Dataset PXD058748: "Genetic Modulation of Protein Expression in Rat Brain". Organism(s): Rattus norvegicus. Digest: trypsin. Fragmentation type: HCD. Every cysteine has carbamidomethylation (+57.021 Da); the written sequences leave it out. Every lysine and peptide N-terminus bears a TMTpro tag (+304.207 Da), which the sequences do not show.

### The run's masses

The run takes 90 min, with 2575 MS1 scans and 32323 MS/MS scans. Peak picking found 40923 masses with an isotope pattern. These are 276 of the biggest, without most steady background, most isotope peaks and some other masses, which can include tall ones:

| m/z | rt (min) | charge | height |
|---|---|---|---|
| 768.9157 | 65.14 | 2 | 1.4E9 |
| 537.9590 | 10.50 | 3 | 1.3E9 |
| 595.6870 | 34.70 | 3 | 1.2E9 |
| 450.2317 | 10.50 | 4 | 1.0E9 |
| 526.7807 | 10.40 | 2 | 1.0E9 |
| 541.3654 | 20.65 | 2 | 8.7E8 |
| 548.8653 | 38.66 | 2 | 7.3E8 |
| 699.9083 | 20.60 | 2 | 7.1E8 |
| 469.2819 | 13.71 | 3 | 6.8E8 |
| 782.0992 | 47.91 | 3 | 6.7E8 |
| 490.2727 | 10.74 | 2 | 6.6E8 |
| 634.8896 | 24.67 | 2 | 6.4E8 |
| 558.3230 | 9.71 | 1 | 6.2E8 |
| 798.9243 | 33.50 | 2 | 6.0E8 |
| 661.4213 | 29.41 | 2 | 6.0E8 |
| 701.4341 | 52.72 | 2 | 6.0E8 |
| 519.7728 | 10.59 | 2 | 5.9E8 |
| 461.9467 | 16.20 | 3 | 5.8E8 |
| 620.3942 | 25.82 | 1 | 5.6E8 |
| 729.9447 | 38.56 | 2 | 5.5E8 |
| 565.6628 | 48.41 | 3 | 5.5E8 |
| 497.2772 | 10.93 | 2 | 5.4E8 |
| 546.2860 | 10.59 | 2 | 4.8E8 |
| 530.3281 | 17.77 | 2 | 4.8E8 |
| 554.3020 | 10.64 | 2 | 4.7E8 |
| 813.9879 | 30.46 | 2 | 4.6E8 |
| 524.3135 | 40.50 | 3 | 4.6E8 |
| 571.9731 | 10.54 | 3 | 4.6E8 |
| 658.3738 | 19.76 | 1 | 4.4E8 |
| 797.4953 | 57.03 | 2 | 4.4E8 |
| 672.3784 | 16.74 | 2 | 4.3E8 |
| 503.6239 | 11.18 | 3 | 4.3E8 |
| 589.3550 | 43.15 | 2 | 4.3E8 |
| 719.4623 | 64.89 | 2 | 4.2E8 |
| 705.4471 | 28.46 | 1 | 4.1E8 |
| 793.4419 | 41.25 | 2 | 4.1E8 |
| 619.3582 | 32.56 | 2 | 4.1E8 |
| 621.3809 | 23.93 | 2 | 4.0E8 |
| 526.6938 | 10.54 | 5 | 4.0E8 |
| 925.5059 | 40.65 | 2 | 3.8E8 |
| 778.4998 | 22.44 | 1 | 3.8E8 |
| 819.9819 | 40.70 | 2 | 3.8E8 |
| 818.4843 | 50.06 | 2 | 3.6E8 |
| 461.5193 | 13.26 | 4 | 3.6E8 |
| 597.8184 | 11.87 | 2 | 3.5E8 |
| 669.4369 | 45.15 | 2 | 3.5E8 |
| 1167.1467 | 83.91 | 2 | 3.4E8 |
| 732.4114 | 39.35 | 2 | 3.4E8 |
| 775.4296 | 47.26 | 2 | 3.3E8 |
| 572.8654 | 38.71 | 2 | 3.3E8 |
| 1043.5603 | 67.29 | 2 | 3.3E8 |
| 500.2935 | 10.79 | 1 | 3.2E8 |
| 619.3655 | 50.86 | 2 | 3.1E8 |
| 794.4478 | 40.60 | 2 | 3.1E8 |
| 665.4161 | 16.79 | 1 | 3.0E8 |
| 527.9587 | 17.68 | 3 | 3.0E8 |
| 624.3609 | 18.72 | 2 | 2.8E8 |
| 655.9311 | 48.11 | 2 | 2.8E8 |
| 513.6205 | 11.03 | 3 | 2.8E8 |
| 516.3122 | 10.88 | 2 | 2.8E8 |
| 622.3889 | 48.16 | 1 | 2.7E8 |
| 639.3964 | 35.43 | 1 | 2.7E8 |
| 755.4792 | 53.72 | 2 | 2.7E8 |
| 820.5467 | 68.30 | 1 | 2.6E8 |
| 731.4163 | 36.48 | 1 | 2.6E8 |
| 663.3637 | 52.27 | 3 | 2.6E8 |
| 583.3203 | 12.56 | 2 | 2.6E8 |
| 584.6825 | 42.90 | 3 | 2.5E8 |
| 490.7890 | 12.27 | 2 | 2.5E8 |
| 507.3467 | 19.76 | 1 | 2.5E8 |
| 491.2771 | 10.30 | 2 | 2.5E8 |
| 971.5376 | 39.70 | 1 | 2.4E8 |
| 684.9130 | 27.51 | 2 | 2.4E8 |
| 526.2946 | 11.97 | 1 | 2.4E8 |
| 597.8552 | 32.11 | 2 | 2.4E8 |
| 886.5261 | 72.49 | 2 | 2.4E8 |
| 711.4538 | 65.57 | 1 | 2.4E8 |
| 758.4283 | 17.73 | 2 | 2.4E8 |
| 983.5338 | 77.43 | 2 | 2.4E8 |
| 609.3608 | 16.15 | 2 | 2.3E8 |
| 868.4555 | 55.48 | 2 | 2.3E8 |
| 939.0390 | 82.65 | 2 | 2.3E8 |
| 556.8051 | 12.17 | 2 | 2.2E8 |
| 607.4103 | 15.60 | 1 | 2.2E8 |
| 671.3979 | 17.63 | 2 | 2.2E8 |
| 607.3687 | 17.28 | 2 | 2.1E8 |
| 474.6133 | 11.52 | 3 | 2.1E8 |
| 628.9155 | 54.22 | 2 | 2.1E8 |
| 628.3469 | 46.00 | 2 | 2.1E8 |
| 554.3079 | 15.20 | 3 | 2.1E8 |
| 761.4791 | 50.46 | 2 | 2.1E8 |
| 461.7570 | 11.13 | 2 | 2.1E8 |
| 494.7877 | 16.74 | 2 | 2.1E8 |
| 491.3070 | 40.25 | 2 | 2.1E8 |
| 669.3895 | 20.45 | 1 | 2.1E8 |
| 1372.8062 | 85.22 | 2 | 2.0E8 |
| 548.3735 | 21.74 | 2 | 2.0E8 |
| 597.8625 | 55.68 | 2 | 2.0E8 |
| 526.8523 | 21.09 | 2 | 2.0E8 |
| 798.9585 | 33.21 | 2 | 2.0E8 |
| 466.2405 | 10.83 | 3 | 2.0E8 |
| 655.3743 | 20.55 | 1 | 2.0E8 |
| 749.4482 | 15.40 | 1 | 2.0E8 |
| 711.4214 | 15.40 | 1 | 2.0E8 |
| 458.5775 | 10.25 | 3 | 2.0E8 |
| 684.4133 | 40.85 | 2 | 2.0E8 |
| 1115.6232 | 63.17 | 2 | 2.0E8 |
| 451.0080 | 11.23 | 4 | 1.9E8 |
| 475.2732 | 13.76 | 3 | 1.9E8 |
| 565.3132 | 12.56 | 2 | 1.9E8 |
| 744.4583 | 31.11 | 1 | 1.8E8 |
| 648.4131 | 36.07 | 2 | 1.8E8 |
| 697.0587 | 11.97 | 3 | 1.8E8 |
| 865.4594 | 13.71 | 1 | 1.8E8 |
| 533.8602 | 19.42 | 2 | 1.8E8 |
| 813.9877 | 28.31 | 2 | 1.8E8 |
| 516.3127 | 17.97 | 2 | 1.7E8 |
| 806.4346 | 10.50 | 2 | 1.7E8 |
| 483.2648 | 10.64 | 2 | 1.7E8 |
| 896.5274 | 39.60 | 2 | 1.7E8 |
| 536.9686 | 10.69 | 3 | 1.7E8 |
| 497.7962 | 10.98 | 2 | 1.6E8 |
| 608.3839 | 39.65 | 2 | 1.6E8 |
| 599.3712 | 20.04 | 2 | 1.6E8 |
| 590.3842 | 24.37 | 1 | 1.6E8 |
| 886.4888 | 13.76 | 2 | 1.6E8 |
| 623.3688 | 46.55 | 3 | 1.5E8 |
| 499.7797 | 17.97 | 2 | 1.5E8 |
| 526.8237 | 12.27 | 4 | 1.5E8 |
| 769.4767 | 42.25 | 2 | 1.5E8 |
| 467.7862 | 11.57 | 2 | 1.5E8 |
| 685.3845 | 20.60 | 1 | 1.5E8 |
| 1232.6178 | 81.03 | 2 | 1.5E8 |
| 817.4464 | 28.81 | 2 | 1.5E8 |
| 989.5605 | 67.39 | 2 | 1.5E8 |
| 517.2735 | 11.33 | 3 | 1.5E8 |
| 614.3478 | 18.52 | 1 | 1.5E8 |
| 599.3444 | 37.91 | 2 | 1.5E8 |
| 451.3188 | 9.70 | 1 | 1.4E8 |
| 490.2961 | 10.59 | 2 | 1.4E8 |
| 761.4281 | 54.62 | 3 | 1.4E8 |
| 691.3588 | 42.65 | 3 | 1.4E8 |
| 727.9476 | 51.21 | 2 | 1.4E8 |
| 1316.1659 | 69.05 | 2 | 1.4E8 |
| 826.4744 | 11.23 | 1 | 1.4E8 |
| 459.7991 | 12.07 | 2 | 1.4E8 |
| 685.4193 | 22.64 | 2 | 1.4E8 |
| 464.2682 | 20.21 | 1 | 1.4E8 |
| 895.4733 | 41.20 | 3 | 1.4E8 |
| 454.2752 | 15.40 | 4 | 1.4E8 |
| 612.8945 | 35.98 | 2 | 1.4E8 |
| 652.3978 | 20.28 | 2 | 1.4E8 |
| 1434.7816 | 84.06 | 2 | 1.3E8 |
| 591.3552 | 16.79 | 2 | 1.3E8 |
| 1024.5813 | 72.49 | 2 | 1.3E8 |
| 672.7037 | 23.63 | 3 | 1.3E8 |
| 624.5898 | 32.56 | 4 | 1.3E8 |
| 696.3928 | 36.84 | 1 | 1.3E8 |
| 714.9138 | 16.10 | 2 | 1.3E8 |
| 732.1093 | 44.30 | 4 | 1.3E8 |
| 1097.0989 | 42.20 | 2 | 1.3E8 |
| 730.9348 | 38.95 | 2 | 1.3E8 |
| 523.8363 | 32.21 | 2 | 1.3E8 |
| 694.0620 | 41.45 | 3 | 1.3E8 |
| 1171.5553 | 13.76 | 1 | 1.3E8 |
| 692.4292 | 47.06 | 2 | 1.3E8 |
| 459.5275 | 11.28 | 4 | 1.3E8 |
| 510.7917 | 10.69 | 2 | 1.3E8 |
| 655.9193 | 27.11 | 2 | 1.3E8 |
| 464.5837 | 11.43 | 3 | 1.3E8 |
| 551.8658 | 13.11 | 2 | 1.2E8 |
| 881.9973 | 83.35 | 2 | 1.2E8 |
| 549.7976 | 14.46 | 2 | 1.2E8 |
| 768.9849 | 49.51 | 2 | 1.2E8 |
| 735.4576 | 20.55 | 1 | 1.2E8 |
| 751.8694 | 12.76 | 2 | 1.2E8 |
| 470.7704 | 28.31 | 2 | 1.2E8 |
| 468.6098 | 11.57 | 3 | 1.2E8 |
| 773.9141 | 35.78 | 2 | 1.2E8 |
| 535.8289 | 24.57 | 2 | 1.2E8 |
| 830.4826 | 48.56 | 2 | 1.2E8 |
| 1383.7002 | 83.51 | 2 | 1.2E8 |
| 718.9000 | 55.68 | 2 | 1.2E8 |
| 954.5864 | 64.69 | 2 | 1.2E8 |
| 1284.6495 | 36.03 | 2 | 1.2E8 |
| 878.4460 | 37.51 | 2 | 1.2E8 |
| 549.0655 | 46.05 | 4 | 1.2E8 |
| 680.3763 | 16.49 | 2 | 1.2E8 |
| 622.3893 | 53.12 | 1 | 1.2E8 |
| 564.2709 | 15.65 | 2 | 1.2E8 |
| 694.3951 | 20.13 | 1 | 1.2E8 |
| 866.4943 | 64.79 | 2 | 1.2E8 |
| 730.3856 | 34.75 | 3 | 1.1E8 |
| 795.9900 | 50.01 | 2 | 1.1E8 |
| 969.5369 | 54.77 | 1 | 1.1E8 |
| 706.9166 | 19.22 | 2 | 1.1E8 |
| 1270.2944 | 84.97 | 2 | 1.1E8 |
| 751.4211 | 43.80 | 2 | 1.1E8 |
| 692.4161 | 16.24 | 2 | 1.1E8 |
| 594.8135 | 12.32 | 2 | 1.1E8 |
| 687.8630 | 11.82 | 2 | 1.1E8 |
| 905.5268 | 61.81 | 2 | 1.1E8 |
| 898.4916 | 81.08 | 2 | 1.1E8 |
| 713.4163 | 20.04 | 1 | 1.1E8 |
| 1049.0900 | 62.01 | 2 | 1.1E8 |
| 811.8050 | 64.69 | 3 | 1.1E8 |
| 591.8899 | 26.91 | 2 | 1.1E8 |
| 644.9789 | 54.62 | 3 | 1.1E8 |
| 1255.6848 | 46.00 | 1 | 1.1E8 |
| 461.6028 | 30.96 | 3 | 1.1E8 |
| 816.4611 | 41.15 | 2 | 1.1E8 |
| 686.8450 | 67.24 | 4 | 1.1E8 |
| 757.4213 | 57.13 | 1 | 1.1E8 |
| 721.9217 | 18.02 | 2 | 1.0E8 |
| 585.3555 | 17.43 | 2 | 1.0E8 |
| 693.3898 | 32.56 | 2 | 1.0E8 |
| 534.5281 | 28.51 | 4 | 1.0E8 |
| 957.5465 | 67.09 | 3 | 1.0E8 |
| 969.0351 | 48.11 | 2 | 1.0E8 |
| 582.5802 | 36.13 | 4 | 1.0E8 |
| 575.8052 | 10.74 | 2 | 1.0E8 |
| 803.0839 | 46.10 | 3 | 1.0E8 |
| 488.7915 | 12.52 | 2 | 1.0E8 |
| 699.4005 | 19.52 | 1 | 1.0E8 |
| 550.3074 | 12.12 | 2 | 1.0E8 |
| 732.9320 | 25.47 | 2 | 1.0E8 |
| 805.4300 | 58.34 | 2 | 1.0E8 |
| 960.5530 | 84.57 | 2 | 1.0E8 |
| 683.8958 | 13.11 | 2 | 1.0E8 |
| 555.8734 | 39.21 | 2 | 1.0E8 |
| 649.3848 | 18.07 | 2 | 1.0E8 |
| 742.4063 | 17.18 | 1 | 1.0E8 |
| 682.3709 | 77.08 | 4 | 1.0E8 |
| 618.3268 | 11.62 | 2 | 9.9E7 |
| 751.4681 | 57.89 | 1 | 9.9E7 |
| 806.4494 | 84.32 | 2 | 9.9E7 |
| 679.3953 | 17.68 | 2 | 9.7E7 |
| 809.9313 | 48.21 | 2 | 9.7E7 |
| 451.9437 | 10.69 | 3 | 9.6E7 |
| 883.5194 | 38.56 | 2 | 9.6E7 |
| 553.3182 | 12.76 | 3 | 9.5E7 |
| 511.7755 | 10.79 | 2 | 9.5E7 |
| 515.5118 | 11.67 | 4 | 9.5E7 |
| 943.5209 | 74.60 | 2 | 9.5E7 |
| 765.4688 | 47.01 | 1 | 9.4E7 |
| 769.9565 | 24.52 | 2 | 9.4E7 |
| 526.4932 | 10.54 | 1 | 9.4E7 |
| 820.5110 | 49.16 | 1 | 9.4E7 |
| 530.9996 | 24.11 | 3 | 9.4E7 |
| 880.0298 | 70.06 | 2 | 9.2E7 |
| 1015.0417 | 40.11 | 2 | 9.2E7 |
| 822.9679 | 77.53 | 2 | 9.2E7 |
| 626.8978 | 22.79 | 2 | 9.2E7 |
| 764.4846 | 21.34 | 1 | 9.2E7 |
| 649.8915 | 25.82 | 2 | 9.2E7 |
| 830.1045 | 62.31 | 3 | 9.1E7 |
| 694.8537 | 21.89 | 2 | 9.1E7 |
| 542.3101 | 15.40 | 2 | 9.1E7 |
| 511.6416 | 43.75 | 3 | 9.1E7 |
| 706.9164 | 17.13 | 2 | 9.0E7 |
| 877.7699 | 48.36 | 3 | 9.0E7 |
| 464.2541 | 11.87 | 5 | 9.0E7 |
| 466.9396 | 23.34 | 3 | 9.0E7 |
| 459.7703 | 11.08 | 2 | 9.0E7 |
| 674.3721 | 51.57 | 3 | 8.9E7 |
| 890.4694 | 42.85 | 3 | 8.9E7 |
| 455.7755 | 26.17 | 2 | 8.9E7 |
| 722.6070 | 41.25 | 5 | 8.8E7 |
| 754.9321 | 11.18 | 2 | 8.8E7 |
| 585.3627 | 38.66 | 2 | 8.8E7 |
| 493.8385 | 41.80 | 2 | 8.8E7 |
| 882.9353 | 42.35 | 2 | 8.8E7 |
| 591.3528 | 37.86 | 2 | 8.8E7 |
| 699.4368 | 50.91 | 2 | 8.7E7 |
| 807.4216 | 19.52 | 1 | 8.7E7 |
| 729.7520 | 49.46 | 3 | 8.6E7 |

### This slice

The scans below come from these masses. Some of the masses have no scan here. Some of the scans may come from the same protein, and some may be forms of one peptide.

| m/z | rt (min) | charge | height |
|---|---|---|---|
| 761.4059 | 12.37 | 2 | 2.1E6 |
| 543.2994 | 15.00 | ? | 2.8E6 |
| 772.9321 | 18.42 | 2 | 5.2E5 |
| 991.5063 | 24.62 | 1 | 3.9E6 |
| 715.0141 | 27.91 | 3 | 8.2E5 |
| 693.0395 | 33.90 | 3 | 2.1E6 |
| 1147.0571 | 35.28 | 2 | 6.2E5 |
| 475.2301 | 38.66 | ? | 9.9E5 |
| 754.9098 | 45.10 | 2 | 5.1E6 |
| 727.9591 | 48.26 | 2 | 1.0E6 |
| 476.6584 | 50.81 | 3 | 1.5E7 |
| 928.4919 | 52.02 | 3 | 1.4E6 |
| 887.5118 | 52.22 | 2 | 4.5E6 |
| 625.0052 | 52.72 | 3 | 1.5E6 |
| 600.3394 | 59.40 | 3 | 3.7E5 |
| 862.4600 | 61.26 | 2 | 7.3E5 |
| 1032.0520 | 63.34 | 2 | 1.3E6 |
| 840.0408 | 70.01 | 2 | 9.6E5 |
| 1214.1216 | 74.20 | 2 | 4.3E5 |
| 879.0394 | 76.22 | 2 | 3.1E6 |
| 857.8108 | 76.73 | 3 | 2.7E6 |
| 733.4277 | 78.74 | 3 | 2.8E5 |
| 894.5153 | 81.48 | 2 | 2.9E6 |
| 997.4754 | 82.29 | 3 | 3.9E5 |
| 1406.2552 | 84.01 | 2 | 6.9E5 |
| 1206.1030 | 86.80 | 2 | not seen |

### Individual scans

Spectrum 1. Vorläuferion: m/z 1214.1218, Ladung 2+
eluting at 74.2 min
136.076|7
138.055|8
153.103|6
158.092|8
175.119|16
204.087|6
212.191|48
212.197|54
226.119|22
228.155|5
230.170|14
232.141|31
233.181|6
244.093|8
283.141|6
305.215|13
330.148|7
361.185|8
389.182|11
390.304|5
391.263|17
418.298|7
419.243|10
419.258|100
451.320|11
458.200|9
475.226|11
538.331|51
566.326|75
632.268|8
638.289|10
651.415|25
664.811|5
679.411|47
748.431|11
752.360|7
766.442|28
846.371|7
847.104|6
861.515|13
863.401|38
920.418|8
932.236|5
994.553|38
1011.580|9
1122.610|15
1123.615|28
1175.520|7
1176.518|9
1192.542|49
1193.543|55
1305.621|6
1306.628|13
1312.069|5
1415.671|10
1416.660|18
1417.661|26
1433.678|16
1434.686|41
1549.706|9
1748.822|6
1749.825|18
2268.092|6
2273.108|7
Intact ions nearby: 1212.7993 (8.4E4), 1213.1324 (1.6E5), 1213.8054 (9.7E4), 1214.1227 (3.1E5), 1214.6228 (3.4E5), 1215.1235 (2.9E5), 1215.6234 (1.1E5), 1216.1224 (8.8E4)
Ion assignments: 136.076 immonium Y, 158.092 y1-17, 175.119 y1, 226.119 int(PQ), 232.141 y2, 244.093 int(DQ), 305.215 cleaved tag, 330.148 int(PMT), 361.185 y3, 389.182 int(PQY), 391.263 a1, 419.258 b1, 458.200 y4-17, 475.226 y4, 538.331 a2, 566.326 b2, 632.268 int(PQYNE), 638.289 y5, 651.415 a3, 679.411 b3, 748.431 b4-18, 766.442 b4, 846.371 y7-17, 861.515 b5-18, 863.401 y7, 994.553 b6, 1122.610 b7, 1175.520 y10-17, 1176.518 y10-17 isotope, 1192.542 y10, 1193.543 y10 isotope, 1305.621 y11, 1415.671 y12-18, 1416.660 y12-17, 1417.661 y12-17 isotope, 1433.678 y12, 1748.822 y15
What it could be:
1) NFISLDQLPMTPQYNEGR (very strong, 99%)
Protein: Teneurin transmembrane protein 1 (Tenm1, A0ABK0LR19)

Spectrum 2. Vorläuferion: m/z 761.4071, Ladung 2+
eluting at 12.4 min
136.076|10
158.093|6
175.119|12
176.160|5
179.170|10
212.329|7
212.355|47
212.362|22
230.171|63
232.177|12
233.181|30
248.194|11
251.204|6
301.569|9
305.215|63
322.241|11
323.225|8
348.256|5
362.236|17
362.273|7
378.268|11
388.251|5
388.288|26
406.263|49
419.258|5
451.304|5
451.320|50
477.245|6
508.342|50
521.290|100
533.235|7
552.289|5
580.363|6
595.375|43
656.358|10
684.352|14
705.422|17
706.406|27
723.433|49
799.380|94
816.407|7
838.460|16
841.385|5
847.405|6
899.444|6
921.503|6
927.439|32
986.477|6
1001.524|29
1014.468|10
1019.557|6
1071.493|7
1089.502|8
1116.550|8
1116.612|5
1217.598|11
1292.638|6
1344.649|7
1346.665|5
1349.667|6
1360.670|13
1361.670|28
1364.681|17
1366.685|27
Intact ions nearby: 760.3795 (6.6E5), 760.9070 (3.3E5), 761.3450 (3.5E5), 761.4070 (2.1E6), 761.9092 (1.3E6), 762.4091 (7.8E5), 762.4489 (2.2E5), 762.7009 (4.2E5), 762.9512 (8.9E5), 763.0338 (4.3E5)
Ion assignments: 136.076 immonium Y, 305.215 cleaved tag, 378.268 a1, 406.263 b1, 451.320 y1, 508.342 y2, 521.290 b2, 595.375 y3, 656.358 a3, 684.352 b3, 705.422 y4-18, 706.406 y4-17, 723.433 y4, 799.380 b4, 838.460 y5, 899.444 a5, 927.439 b5, 986.477 a6, 1001.524 y6, 1014.468 b6, 1071.493 b7, 1116.550 y7
What it could be:
1) TDYDQSGK (very strong, 99%)
Protein: Teneurin transmembrane protein 1 (Tenm1, A0ABK0LR19)

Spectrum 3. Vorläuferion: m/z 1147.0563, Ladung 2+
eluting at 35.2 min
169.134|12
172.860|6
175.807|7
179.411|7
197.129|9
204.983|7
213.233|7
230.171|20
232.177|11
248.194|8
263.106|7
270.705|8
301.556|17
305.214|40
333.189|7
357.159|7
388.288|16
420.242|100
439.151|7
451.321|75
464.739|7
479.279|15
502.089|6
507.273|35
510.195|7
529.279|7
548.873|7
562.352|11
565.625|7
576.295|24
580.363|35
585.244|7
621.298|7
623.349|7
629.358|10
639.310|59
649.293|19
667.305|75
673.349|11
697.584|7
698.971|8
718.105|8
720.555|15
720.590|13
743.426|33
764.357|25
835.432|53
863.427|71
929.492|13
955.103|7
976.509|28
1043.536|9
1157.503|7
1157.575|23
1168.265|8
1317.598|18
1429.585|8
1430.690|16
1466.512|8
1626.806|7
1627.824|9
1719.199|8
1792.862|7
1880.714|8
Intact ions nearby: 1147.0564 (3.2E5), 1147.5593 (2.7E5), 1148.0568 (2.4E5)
Ion assignments: 169.134 int(PV-28), 197.129 int(PV), 305.214 cleaved tag, 357.159 int(CPV), 420.242 b1, 451.321 y1, 479.279 a2, 507.273 b2, 562.352 y2-18, 580.363 y2, 639.310 a3, 649.293 b3-18, 667.305 b3, 743.426 y3, 764.357 b4, 835.432 a5, 863.427 b5, 929.492 y5, 976.509 b6, 1043.536 y6, 1157.575 y8, 1317.598 y9, 1430.690 y10, 1626.806 y12
What it could be:
1) DSCPVLCGGNGEYEK (very strong, 99%)
Protein: Teneurin transmembrane protein 1 (Tenm1, A0ABK0LR19)

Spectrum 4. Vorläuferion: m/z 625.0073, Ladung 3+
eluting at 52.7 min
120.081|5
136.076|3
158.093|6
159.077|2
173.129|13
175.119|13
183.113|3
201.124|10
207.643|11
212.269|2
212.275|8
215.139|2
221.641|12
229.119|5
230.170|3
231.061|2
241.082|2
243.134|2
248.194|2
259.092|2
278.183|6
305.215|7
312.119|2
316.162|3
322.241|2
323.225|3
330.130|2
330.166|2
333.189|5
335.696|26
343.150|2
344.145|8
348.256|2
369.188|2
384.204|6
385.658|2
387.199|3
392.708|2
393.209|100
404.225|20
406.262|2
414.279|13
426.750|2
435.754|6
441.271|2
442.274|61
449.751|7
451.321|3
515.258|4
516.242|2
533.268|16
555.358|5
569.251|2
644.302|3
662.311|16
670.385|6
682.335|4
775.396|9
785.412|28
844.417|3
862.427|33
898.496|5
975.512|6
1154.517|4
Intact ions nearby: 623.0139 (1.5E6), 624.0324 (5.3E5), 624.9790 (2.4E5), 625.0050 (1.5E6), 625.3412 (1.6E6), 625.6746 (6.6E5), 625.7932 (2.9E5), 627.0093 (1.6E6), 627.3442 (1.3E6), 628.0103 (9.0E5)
Ion assignments: 158.093 y1-17, 159.077 int(GT), 173.129 int(IS-28), 175.119 y1, 183.113 int(IS-18), 201.124 int(IS), 215.139 int(IE-28), 221.641 b1^2+, 229.119 int(LD), 231.061 int(DD), 241.082 int(EE-18), 243.134 int(IE), 259.092 int(EE), 278.183 b2^2+, 305.215 cleaved tag, 312.119 int(EEA-18), 316.162 y3-17, 330.130 int(EEA), 330.166 int(SIE), 333.189 y3, 335.696 b3^2+, 344.145 int(LDD), 384.204 b4-18^2+, 387.199 y4-17, 393.209 b4^2+, 404.225 y4, 414.279 a1, 442.274 b1, 449.751 b5^2+, 515.258 y5-18, 516.242 y5-17, 533.268 y5, 555.358 b2, 644.302 y6-18, 662.311 y6, 670.385 b3, 775.396 y7, 785.412 b4, 844.417 y8-18, 862.427 y8, 898.496 b5, 975.512 y9
What it could be:
1) HLDDLISIEEAGTR (very strong, 99%)
Protein: M-phase phosphoprotein 8 (Mphosph8, G3V8T1)

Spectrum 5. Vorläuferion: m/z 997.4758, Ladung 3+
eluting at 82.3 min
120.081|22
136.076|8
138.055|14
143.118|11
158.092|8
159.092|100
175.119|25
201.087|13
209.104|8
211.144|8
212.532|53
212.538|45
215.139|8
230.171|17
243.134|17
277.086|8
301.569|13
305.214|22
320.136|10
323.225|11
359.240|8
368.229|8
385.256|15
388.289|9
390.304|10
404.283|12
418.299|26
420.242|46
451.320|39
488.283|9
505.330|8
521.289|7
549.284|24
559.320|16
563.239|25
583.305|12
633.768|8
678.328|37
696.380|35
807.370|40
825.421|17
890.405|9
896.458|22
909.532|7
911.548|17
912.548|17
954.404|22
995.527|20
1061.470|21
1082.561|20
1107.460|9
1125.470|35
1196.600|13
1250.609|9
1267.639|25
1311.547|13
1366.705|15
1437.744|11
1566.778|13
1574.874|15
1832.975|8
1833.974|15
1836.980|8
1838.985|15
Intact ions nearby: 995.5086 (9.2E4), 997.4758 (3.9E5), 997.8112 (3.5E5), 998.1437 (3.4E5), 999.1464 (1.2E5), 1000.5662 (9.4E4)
Ion assignments: 158.092 y1-17, 159.092 immonium W, 175.119 y1, 201.087 int(EA), 209.104 int(HA), 215.139 int(LE-28), 243.134 int(LE), 277.086 int(EM(ox)), 305.214 cleaved tag, 359.240 y3, 420.242 b1, 488.283 y4, 521.289 a2, 549.284 b2, 559.320 y5, 678.328 b3, 696.380 y6, 807.370 b4, 825.421 y7, 890.405 b5-64, 896.458 y8, 954.404 b5, 995.527 y9, 1061.470 b7-64, 1082.561 y10, 1107.460 b7-18, 1125.470 b7, 1196.600 y11, 1250.609 y12-17, 1267.639 y12, 1311.547 b8, 1366.705 y13, 1437.744 y14, 1566.778 y15
What it could be:
1) DEEEM(ox)NGWLEAVANSVAEHAEIAR (very strong, 99%)
Protein: Spectrin, beta, non-erythrocytic 4 (Sptbn4, A0A0G2K677)

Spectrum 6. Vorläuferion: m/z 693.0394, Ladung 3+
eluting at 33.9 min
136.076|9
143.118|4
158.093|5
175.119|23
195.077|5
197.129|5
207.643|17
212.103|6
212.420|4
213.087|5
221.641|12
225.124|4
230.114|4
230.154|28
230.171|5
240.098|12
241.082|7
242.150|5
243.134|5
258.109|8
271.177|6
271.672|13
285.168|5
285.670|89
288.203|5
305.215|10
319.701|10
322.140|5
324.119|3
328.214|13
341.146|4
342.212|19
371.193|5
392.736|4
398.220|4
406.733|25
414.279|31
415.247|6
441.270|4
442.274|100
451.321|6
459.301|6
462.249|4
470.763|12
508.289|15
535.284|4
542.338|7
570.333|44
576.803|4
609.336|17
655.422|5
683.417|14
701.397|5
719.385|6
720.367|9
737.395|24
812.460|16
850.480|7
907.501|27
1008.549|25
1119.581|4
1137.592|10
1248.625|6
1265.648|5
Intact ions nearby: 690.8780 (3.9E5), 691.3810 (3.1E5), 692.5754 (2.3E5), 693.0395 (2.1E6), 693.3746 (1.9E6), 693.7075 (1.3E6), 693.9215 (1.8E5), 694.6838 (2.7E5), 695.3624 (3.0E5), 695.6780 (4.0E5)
Ion assignments: 136.076 immonium Y, 212.103 int(NP), 221.641 b1^2+, 230.114 int(QT), 285.670 b2^2+, 305.215 cleaved tag, 392.736 b4^2+, 414.279 a1, 442.274 b1, 451.321 y1, 462.249 y5-17^2+, 542.338 a2, 570.333 b2, 1008.549 b6, 1119.581 b7-18, 1137.592 b7
What it could be:
1) HQTIHSEDNPYK (moderate, 80%)
2) HQITHSEDNPYK (very weak, 10%)
Protein: Zinc finger protein 455 (Zfp455, G3V9J4), if the peptide is right

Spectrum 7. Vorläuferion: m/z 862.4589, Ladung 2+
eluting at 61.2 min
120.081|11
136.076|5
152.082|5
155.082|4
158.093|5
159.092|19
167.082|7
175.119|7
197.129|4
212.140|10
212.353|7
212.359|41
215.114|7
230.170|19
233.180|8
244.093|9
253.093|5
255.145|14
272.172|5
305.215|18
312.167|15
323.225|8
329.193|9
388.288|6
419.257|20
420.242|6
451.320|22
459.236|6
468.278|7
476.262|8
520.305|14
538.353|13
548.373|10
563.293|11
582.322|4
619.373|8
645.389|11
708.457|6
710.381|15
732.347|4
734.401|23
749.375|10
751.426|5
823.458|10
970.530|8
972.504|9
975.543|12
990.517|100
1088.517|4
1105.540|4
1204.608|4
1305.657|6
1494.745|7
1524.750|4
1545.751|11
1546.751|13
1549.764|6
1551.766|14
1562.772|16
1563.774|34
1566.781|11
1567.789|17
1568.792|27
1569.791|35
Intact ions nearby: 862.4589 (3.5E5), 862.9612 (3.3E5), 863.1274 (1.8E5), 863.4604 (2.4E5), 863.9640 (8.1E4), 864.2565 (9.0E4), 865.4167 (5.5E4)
Ion assignments: 120.081 immonium F, 155.082 int(GP), 158.093 y1-17, 159.092 immonium W, 175.119 y1, 244.093 int(DQ), 255.145 y2-17, 272.172 y2, 305.215 cleaved tag, 312.167 y3-17, 329.193 y3, 419.257 b1, 459.236 y4-17, 476.262 y4, 520.305 b2, 563.293 y5, 619.373 b3, 732.347 y6-17, 734.401 b4, 749.375 y6, 972.504 y8-18, 975.543 b6, 990.517 y8, 1088.517 y9-17, 1105.540 y9, 1204.608 y10, 1305.657 y11
What it could be:
1) NTVDQIWSFGPR (very strong, 99%)
Protein: Elongation factor-like GTPase 1 (Efl1, A6JCK4)

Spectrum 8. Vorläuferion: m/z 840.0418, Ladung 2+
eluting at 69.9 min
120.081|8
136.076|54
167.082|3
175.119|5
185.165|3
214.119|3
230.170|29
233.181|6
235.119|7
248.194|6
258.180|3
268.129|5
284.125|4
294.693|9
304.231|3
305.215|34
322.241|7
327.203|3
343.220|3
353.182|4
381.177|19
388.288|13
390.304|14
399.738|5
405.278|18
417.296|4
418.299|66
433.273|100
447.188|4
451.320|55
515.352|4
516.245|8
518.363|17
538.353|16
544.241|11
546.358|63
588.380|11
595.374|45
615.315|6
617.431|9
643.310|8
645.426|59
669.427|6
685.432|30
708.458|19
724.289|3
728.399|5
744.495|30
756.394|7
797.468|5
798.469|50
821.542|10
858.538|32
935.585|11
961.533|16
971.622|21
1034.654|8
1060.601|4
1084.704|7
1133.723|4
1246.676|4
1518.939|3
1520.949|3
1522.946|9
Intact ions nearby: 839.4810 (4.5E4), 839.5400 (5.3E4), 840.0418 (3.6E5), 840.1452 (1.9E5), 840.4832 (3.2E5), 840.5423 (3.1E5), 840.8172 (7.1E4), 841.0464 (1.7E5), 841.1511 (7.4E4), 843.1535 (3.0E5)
Ion assignments: 214.119 int(VN), 305.215 cleaved tag, 327.203 int(VNL), 405.278 a1, 433.273 b1, 451.320 y1, 518.363 a2, 538.353 y2, 546.358 b2, 595.374 y3, 617.431 a3, 645.426 b3, 708.458 y4, 744.495 b4, 821.542 y5, 858.538 b5, 935.585 y6, 971.622 b6, 1034.654 y7, 1084.704 b7, 1133.723 y8
What it could be:
1) QIVVNLLGSK (very strong, 99%)
Protein: Synaptojanin-1 (Synj1, Q62910)
Apparently also in the isolation window: LPPGEYVLVPSTFEPHK, 3+, precursor 840.15. Ions: 515.352 b2, 588.380 y2, 669.427 b4, 685.432 y3, 798.469 b5, 961.533 b6, 1060.601 b7, 1246.676 y8

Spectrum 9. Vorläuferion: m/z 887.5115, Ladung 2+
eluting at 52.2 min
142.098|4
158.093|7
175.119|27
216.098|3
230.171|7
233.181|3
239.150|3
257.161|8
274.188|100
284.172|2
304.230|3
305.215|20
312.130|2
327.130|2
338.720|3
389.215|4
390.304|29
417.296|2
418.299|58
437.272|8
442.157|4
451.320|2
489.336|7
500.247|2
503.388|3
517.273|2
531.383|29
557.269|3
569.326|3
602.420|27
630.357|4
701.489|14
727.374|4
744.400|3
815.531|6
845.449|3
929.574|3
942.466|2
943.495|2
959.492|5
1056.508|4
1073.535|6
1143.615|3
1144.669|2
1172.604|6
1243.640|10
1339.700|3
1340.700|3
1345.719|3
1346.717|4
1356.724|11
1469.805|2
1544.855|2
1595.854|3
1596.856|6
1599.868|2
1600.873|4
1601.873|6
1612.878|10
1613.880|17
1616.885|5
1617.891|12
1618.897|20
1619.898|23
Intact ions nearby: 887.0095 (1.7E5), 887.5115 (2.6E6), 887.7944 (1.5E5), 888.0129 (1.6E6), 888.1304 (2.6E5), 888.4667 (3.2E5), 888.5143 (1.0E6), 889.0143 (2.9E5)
Ion assignments: 158.093 y1-17, 175.119 y1, 216.098 int(NT), 257.161 y2-17, 274.188 y2, 305.215 cleaved tag, 389.215 y3, 390.304 a1, 418.299 b1, 500.247 y4-17, 503.388 a2, 517.273 y4, 531.383 b2, 602.420 b3, 630.357 y5, 701.489 b4, 727.374 y6-17, 744.400 y6, 815.531 b5, 845.449 y7, 929.574 b6, 942.466 y8-17, 959.492 y8, 1056.508 y9-17, 1073.535 y9, 1144.669 b8, 1172.604 y10, 1243.640 y11, 1339.700 y12-17, 1340.700 y12-17 isotope, 1356.724 y12
What it could be:
1) LLAVNNTNLQDVR (very strong, 99%)
Protein: Disks large homolog 3 (Dlg3, Q62936)

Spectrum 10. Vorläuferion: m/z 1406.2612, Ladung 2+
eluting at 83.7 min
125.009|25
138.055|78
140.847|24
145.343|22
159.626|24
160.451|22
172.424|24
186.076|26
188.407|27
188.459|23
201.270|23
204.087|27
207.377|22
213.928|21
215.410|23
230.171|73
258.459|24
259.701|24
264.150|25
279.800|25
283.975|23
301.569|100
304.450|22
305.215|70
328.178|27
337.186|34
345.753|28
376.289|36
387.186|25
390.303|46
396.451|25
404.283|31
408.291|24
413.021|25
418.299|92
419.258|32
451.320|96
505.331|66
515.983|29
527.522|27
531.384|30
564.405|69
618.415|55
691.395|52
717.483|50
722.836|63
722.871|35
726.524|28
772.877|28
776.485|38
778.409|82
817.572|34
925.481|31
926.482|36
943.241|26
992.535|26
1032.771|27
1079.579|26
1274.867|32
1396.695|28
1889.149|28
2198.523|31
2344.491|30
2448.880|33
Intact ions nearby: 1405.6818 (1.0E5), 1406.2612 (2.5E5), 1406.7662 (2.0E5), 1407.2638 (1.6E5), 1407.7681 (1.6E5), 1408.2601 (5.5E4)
Ion assignments: 305.215 cleaved tag, 387.186 int(DLTG), 390.303 a1, 418.299 b1, 451.320 y1, 505.331 b2, 564.405 y2, 618.415 b3, 717.483 b4, 992.535 b6, 1079.579 b7
What it could be:
1) LSLVCDSAPGPITMDLTGDLK (strong, 90%)
Protein: Rho GDP dissociation inhibitor beta (Arhgdib, A0A8I5ZXI2)

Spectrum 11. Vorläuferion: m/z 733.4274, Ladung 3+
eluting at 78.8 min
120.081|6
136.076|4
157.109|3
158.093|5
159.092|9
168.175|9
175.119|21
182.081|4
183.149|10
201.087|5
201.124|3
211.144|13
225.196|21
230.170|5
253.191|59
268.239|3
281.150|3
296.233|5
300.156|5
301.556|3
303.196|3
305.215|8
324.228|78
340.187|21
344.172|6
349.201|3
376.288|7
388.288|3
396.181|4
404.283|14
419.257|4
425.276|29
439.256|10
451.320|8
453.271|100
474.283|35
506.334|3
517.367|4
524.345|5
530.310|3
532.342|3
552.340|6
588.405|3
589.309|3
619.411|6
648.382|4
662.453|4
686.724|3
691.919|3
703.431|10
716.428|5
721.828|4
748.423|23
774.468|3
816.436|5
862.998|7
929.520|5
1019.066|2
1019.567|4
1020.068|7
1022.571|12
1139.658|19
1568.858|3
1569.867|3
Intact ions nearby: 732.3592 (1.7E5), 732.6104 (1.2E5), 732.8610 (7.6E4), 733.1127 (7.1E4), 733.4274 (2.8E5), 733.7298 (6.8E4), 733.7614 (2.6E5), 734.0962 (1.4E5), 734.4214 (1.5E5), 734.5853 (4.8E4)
Ion assignments: 157.109 y1-18, 158.093 y1-17, 159.092 immonium W, 175.119 y1, 300.156 int(LAD), 305.215 cleaved tag, 324.228 int(PLL), 344.172 y2-17, 376.288 a1, 404.283 b1, 474.283 y3, 517.367 b2, 530.310 b7^2+, 588.405 b3, 589.309 y4, 648.382 y10^2+, 691.919 b10^2+, 703.431 b4, 748.423 y12^2+, 774.468 b5, 816.436 y6, 862.998 b13^2+, 929.520 y7, 1139.658 y9
What it could be:
1) VLADAERPLLVQDLWR (very strong, 99%)
Protein: Ras-interacting protein 1 (Rasip1, A0A8L2QHS0)

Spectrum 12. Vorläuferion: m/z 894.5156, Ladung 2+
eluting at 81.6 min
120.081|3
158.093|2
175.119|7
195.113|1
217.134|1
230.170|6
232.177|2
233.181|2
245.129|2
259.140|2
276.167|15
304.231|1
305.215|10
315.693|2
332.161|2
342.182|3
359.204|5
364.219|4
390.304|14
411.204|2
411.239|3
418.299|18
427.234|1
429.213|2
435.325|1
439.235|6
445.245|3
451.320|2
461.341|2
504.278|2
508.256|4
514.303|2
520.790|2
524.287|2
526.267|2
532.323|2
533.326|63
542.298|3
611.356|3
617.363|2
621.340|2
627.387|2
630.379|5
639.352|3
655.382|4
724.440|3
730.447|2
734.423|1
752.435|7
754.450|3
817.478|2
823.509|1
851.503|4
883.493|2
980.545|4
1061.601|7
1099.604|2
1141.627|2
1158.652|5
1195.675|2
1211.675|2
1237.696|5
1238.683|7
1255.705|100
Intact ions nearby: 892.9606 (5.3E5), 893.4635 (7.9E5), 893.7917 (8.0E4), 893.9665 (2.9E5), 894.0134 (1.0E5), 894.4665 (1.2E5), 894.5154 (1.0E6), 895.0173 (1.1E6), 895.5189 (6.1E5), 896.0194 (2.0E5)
Ion assignments: 120.081 immonium F, 158.093 y1-17, 175.119 y1, 195.113 int(PP), 217.134 int(PF-28), 245.129 int(PF), 259.140 y2-17, 276.167 y2, 305.215 cleaved tag, 332.161 int(PFS), 342.182 int(PPF), 390.304 a1, 418.299 b1, 429.213 int(PPFS), 439.235 int(PPPF), 445.245 int(PFSL), 504.278 y4, 526.267 int(PPPFS), 533.326 b2, 542.298 int(PPFSL), 617.363 y5, 630.379 b3, 639.352 int(PPPFSL), 655.382 int(PPFSLI), 730.447 y6, 817.478 y7, 1061.601 y9, 1141.627 y10-17, 1158.652 y10, 1237.696 y11-18, 1238.683 y11-17, 1255.705 y11
What it could be:
1) LDPPPFSLIVETR (very strong, 99%)
Protein: Synaptojanin-1 (Synj1, Q62910)

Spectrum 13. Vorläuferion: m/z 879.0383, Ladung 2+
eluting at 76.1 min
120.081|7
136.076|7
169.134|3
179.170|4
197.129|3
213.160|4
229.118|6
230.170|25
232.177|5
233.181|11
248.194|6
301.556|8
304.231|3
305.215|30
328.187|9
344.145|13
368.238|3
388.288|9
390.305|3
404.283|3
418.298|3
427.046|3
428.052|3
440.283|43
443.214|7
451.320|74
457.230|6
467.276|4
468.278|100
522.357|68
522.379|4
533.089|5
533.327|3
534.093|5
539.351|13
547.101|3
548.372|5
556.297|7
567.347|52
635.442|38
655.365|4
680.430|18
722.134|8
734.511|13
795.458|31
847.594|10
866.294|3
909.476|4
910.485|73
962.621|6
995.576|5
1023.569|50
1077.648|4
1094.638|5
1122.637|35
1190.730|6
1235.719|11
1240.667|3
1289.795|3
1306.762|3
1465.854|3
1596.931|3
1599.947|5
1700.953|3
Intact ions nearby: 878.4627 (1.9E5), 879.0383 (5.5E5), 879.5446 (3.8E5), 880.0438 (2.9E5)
Ion assignments: 136.076 immonium Y, 213.160 int(VL), 229.118 int(LD), 305.215 cleaved tag, 328.187 int(VLD), 344.145 int(LDD), 440.283 a1, 443.214 int(VLDD), 451.320 y1, 457.230 int(LDDL), 468.278 b1, 522.357 y2, 539.351 a2, 567.347 b2, 635.442 y3, 680.430 b3, 734.511 y4, 795.458 b4, 847.594 y5, 910.485 b5, 962.621 y6, 995.576 a6, 1023.569 b6, 1077.648 y7, 1094.638 a7, 1122.637 b7, 1190.730 y8, 1235.719 b8, 1289.795 y9, 1306.762 b9
What it could be:
1) YVLDDLVIAK (very strong, 99%)
Protein: Exocyst complex component 3 (Exoc3, Q62825)

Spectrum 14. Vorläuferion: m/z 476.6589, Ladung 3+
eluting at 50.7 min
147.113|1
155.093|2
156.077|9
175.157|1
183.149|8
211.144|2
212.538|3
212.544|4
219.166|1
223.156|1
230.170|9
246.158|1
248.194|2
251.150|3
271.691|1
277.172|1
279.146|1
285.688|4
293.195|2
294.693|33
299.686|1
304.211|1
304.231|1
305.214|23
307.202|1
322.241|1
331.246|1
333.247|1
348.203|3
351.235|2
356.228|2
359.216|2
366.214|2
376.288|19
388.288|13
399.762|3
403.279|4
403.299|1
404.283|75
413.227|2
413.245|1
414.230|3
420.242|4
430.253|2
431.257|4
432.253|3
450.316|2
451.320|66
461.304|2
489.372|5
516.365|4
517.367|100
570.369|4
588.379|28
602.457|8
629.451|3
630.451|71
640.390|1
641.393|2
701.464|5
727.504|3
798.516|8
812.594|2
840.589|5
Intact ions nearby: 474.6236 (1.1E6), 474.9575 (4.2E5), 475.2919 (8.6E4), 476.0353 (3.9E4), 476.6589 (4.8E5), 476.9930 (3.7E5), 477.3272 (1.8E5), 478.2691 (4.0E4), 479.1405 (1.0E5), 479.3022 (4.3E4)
Ion assignments: 183.149 int(LP-28), 211.144 int(LP), 223.156 int(LH-28), 251.150 int(LH), 294.693 y2^2+, 305.214 cleaved tag, 348.203 int(PLH), 351.235 y3^2+, 376.288 a1, 399.762 y4^2+, 404.283 b1, 451.320 y1, 489.372 a2, 517.367 b2, 570.369 y2-18, 588.379 y2, 602.457 a3, 630.451 b3, 701.464 y3, 727.504 b4, 798.516 y4, 812.594 a5, 840.589 b5
What it could be:
1) VLLPLHK (very strong, 99%)
Protein: Serine/threonine-protein phosphatase 2A 56 kDa regulatory subunit (Ppp2r5d, A0A8I6A6K6)

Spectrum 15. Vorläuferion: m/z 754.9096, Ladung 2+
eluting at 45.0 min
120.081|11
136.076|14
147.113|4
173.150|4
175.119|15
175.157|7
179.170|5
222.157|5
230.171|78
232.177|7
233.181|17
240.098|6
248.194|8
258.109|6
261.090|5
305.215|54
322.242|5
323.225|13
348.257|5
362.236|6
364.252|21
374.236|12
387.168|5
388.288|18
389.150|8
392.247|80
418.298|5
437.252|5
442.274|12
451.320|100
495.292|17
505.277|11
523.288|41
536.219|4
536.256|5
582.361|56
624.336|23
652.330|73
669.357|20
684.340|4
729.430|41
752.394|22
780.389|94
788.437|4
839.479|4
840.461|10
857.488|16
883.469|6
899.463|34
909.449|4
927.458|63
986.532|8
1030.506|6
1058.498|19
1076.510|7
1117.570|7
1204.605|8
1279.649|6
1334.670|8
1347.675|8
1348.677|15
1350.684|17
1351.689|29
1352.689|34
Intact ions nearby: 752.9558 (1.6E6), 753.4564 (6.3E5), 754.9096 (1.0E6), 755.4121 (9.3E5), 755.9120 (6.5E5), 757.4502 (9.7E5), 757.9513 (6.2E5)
Ion assignments: 120.081 immonium F, 240.098 int(EQ-18), 258.109 int(EQ), 261.090 int(ME), 305.215 cleaved tag, 364.252 a1, 389.150 int(MEQ), 392.247 b1, 451.320 y1, 495.292 a2, 505.277 b2-18, 523.288 b2, 536.219 int(MEQF), 582.361 y2, 624.336 a3, 652.330 b3, 729.430 y3, 752.394 a4, 780.389 b4, 839.479 y4-18, 840.461 y4-17, 857.488 y4, 899.463 a5, 909.449 b5-18, 927.458 b5, 986.532 y5, 1030.506 a6, 1058.498 b6, 1117.570 y6
What it could be:
1) SMEQFMK (very strong, 99%)
Protein: RAS protein activator like 1 (Rasal1, D3ZHY9)

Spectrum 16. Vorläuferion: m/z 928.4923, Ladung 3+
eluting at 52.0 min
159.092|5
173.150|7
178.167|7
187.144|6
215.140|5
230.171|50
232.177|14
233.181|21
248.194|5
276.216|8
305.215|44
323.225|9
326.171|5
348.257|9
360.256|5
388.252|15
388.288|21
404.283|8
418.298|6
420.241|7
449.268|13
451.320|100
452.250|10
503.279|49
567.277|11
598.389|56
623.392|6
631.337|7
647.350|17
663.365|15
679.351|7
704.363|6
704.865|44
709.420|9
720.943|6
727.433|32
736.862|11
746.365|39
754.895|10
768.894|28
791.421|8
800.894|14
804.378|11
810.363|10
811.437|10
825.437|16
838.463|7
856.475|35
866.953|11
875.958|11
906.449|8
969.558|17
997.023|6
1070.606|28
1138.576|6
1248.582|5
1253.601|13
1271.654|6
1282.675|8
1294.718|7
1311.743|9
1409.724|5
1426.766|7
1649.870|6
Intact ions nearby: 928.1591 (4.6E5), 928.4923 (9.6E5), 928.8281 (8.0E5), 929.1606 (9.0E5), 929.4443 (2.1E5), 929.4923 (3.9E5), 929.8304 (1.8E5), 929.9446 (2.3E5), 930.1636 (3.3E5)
Ion assignments: 305.215 cleaved tag, 451.320 y1, 452.250 b1, 503.279 b2-64, 567.277 b2, 598.389 y2, 631.337 b3-64, 663.365 int(DKD), 679.351 b6^2+, 709.420 y3-18, 727.433 y3, 736.862 b7^2+, 746.365 b4-64, 791.421 int(DQDK), 800.894 b8^2+, 810.363 b4, 838.463 y4-18, 856.475 y4, 969.558 y5, 1070.606 y6, 1294.718 y8-17, 1311.743 y8, 1426.766 y9, 1649.870 b9-64
What it could be:
1) M(ox)DQDKDDQITLEEFK (very strong, 99%)
Protein: Hippocalcin-like protein 4 (Hpcal4, P35332)

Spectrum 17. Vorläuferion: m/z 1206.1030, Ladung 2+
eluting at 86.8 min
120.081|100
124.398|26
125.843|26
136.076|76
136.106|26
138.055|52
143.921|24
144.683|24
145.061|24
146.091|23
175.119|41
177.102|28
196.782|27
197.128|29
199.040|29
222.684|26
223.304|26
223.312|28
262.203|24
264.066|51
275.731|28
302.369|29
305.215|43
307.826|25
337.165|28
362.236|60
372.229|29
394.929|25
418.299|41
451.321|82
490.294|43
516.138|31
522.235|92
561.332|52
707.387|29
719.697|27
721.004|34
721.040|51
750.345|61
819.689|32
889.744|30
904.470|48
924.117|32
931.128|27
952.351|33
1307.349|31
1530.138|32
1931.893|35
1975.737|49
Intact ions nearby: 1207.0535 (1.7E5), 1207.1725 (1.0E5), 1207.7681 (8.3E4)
Ion assignments: 175.119 y1, 305.215 cleaved tag, 362.236 b1, 490.294 b2, 522.235 y4, 561.332 b3, 750.345 y6, 904.470 b6
What it could be:
1) GQAVEDVLETLSDIDEMSR (strong, 90%)
Protein: Integrator complex subunit 1 (Ints1, F1M8D7)

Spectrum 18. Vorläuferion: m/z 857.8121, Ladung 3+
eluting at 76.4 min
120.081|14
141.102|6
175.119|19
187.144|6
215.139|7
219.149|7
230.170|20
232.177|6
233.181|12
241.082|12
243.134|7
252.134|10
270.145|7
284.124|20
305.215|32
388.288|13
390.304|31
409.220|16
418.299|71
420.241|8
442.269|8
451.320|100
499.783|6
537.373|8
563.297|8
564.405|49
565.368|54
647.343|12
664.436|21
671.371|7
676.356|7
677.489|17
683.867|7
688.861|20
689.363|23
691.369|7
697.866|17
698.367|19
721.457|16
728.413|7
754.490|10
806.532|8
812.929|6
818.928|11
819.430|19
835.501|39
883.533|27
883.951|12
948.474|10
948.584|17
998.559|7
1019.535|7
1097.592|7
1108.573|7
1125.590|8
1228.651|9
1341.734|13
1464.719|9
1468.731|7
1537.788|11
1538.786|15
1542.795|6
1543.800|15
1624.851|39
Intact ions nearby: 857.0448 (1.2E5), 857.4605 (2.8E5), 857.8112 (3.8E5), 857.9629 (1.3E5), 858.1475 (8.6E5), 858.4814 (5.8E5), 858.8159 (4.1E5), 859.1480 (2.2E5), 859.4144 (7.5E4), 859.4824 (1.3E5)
Ion assignments: 120.081 immonium F, 252.134 int(PAT-18), 270.145 int(PAT), 305.215 cleaved tag, 420.241 b1, 451.320 y1, 563.297 b7^2+, 564.405 y2, 647.343 b9^2+, 677.489 y3, 688.861 b10-18^2+, 689.363 b10-18^2+ isotope, 691.369 b3, 697.866 b10^2+, 698.367 b10^2+ isotope, 806.532 y4, 818.928 b12^2+, 819.430 b12^2+ isotope, 1097.592 a7, 1125.590 b7
What it could be:
1) DRDVTFSPATIEEELIK (very strong, 99%)
Protein: Mesencephalic astrocyte-derived neurotrophic factor (Manf, P0C5H9)

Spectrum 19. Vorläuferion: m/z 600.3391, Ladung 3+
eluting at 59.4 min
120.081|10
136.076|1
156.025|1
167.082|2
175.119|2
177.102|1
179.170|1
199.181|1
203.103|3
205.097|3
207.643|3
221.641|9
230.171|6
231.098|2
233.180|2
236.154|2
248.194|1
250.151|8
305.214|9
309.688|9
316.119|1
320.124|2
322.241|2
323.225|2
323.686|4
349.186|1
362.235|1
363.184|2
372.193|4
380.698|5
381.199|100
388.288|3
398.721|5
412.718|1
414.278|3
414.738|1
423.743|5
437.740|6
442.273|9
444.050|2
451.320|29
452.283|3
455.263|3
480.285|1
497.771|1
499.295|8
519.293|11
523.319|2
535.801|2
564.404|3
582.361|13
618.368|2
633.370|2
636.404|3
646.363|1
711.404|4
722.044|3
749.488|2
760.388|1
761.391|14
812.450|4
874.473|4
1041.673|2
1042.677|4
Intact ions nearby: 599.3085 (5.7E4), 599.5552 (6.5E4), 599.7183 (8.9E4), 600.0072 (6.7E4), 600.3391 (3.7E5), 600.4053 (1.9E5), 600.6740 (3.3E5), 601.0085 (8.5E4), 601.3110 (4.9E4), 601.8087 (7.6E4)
Ion assignments: 120.081 immonium F, 177.102 int(GF-28), 203.103 int(TE-28), 205.097 int(GF), 221.641 b1^2+, 231.098 int(TE), 250.151 b2^2+, 305.214 cleaved tag, 320.124 int(GFD), 323.686 b3^2+, 372.193 b4-18^2+, 381.199 b4^2+, 414.278 a1, 437.740 b5^2+, 442.273 b1, 451.320 y1, 499.295 b2, 535.801 b7-18^2+, 582.361 y2, 618.368 a3, 646.363 b3, 711.404 y3, 761.391 b4, 812.450 y4, 874.473 b5
What it could be:
1) HGFDLLTEMK (very strong, 99%)
Protein: Serine/threonine-protein kinase SMG1 (Smg1, A0A8I6GK52)

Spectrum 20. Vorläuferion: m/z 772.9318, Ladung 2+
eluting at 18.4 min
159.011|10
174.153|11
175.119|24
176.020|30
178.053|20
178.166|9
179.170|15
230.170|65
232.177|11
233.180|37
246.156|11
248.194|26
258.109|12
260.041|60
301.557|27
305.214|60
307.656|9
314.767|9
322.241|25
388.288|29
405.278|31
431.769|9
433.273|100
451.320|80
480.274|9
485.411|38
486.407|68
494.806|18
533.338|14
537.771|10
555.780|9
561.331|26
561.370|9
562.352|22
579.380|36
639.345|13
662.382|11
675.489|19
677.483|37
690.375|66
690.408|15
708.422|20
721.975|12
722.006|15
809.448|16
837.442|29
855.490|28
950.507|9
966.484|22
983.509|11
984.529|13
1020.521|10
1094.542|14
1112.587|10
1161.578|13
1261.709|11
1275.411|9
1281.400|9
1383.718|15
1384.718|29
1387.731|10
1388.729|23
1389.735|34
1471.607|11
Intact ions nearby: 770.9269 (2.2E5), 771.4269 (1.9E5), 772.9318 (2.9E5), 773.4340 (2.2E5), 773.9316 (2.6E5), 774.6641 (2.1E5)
Ion assignments: 305.214 cleaved tag, 405.278 a1, 433.273 b1, 451.320 y1, 533.338 a2, 561.331 b2, 561.370 y2-18, 562.352 y2-17, 579.380 y2, 662.382 a3, 690.375 b3, 690.408 y3-18, 708.422 y3, 809.448 a4, 837.442 b4, 855.490 y4, 966.484 b5, 984.529 y5, 1094.542 b6, 1112.587 y6
What it could be:
1) QQEFEQK (very strong, 99%)
Protein: G protein nucleolar 3 like (Gnl3l, D3ZMZ9)

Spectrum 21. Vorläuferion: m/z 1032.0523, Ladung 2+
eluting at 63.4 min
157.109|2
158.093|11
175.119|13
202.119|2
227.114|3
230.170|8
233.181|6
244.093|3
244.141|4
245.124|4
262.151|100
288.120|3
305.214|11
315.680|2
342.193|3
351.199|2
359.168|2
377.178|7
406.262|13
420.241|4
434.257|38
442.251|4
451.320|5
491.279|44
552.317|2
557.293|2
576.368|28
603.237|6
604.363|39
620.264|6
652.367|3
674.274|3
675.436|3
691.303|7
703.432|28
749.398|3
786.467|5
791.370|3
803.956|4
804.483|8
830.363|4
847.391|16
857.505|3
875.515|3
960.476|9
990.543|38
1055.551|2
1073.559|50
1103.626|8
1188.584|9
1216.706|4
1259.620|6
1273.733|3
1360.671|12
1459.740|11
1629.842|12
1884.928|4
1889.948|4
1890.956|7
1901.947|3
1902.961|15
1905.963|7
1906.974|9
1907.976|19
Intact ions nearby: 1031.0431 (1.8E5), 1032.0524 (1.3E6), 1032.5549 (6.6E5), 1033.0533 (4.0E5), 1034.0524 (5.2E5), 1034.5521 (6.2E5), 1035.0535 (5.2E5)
Ion assignments: 157.109 y1-18, 158.093 y1-17, 175.119 y1, 244.093 int(NE), 244.141 y2-18, 245.124 y2-17, 262.151 y2, 288.120 int(TAD), 305.214 cleaved tag, 359.168 y3-18, 377.178 y3, 406.262 a1, 434.257 b1, 491.279 b2, 576.368 a3, 603.237 y5-17, 604.363 b3, 620.264 y5, 674.274 y6-17, 675.436 a4, 691.303 y6, 703.432 b4, 786.467 b5-18, 804.483 b5, 830.363 y8-17, 847.391 y8, 857.505 b6-18, 875.515 b6, 960.476 y9, 990.543 b7, 1055.551 y10-18, 1073.559 y10, 1103.626 b8, 1188.584 y11, 1216.706 b9, 1259.620 y12, 1273.733 b10, 1360.671 y13, 1459.740 y14, 1629.842 y16
What it could be:
1) EGIVTADIIGVANEDSR (very strong, 99%)
Protein: Teneurin transmembrane protein 1 (Tenm1, A0ABK0LR19)

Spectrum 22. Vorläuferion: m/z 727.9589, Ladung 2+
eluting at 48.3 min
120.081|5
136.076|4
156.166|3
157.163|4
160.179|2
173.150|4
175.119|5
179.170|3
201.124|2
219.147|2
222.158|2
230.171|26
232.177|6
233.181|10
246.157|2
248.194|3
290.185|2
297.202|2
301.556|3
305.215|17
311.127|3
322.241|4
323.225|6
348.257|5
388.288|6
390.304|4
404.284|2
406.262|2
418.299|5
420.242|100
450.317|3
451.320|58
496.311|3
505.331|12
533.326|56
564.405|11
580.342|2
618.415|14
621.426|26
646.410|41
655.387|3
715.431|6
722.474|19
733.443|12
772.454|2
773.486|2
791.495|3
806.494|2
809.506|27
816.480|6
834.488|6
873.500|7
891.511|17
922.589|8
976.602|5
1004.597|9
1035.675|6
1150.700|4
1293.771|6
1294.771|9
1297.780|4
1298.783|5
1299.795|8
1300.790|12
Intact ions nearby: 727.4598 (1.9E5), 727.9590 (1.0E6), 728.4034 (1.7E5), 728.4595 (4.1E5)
Ion assignments: 201.124 int(IS), 305.215 cleaved tag, 420.242 b1, 451.320 y1, 505.331 a2, 533.326 b2, 564.405 y2, 618.415 a3, 621.426 y3, 646.410 b3, 715.431 b4-18, 722.474 y4, 733.443 b4, 791.495 y5-18, 806.494 a5, 809.506 y5, 816.480 b5-18, 834.488 b5, 873.500 b6-18, 891.511 b6, 922.589 y6, 976.602 a7, 1004.597 b7, 1035.675 y7
What it could be:
1) DLISTGIK (very strong, 99%)
Protein: Alpha hemoglobin stabilizing protein (Ahsp, F7F635)

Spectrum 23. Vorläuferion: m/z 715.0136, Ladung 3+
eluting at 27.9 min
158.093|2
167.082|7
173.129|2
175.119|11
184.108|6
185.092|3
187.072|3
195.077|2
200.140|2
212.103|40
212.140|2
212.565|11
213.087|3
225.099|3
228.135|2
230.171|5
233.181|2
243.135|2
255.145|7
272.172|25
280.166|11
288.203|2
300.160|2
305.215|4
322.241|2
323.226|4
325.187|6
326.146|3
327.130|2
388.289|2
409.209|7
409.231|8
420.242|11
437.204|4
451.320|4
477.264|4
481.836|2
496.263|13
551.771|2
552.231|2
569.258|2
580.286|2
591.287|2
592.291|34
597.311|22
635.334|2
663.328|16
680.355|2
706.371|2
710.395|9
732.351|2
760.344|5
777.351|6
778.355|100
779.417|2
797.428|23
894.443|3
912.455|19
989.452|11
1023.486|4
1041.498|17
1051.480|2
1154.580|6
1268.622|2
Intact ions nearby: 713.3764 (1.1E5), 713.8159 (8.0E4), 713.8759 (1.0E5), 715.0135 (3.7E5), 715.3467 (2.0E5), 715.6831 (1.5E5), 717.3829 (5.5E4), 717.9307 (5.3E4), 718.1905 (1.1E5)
Ion assignments: 158.093 y1-17, 175.119 y1, 184.108 int(PN-28), 185.092 int(DP-28), 187.072 int(DA), 200.140 int(NL-28), 212.103 int(PN), 213.087 int(DP), 225.099 int(SH), 228.135 int(NL), 243.135 int(LE), 255.145 y2-17, 272.172 y2, 305.215 cleaved tag, 325.187 int(PNL), 326.146 int(TSH), 327.130 int(DPN), 409.231 y3, 420.242 b1, 477.264 b2, 496.263 y4, 569.258 int(PNLED), 580.286 y5-17, 592.291 b3, 597.311 y5, 635.334 a4, 663.328 b4, 710.395 y6, 760.344 b5-18, 778.355 b5, 779.417 y7-18, 797.428 y7, 894.443 y8-18, 912.455 y8, 989.452 b7, 1023.486 y9-18, 1041.498 y9, 1154.580 y10, 1268.622 y11
What it could be:
1) DGDADPNLEDSLTSHPR (very strong, 99%)
Protein: Type II inositol 3,4-bisphosphate 4-phosphatase (Inpp4b, Q9QWG5)

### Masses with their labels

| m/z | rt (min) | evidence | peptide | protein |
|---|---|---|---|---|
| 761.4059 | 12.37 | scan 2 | TDYDQSGK | Tenm1 |
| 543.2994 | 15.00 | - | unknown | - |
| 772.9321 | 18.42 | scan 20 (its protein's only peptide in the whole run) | QQEFEQK | Gnl3l (rests on one peptide) |
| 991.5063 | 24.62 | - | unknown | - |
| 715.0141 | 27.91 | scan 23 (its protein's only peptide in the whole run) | DGDADPNLEDSLTSHPR | Inpp4b (rests on one peptide) |
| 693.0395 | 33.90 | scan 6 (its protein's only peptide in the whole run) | HQTIHSEDNPYK (uncertain) | Zfp455, if the peptide is right (rests on one peptide) |
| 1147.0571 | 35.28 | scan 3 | DSCPVLCGGNGEYEK | Tenm1 |
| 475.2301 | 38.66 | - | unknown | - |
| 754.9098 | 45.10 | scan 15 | SMEQFMK | Rasal1 |
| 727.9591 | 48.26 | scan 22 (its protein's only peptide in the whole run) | DLISTGIK | Ahsp (rests on one peptide) |
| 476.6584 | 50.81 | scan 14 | VLLPLHK | Ppp2r5d |
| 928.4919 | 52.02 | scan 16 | M(ox)DQDKDDQITLEEFK | Hpcal4 |
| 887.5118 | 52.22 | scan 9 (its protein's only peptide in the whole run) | LLAVNNTNLQDVR | Dlg3 (rests on one peptide) |
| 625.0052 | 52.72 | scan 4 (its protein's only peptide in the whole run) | HLDDLISIEEAGTR | Mphosph8 (rests on one peptide) |
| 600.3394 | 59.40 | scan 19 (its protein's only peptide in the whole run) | HGFDLLTEMK | Smg1 (rests on one peptide) |
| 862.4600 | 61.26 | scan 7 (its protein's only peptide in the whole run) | NTVDQIWSFGPR | Efl1 (rests on one peptide) |
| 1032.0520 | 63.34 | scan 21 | EGIVTADIIGVANEDSR | Tenm1 |
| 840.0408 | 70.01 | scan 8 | QIVVNLLGSK | Synj1 |
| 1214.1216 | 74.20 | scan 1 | NFISLDQLPMTPQYNEGR | Tenm1 |
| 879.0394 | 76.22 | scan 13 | YVLDDLVIAK | Exoc3 |
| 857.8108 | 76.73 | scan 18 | DRDVTFSPATIEEELIK | Manf |
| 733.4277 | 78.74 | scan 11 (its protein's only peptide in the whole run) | VLADAERPLLVQDLWR | Rasip1 (rests on one peptide) |
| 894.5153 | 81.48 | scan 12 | LDPPPFSLIVETR | Synj1 |
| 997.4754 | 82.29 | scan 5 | DEEEM(ox)NGWLEAVANSVAEHAEIAR | Sptbn4 |
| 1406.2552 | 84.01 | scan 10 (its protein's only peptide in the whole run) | LSLVCDSAPGPITMDLTGDLK | Arhgdib (rests on one peptide) |
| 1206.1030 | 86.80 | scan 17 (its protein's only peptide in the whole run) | GQAVEDVLETLSDIDEMSR | Ints1 (rests on one peptide) |

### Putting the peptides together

- Scans 1, 2, 3 and 21: 4 peptides of Teneurin transmembrane protein 1 (Tenm1, A0ABK0LR19). These scans cover residues 560-574, 1899-1906, 2524-2541 and 2568-2584 of its 2761 residues.
- Scans 8 and 12: 2 peptides of Synaptojanin-1 (Synj1, Q62910). These scans cover residues 13-25 and 296-305 of its 1574 residues.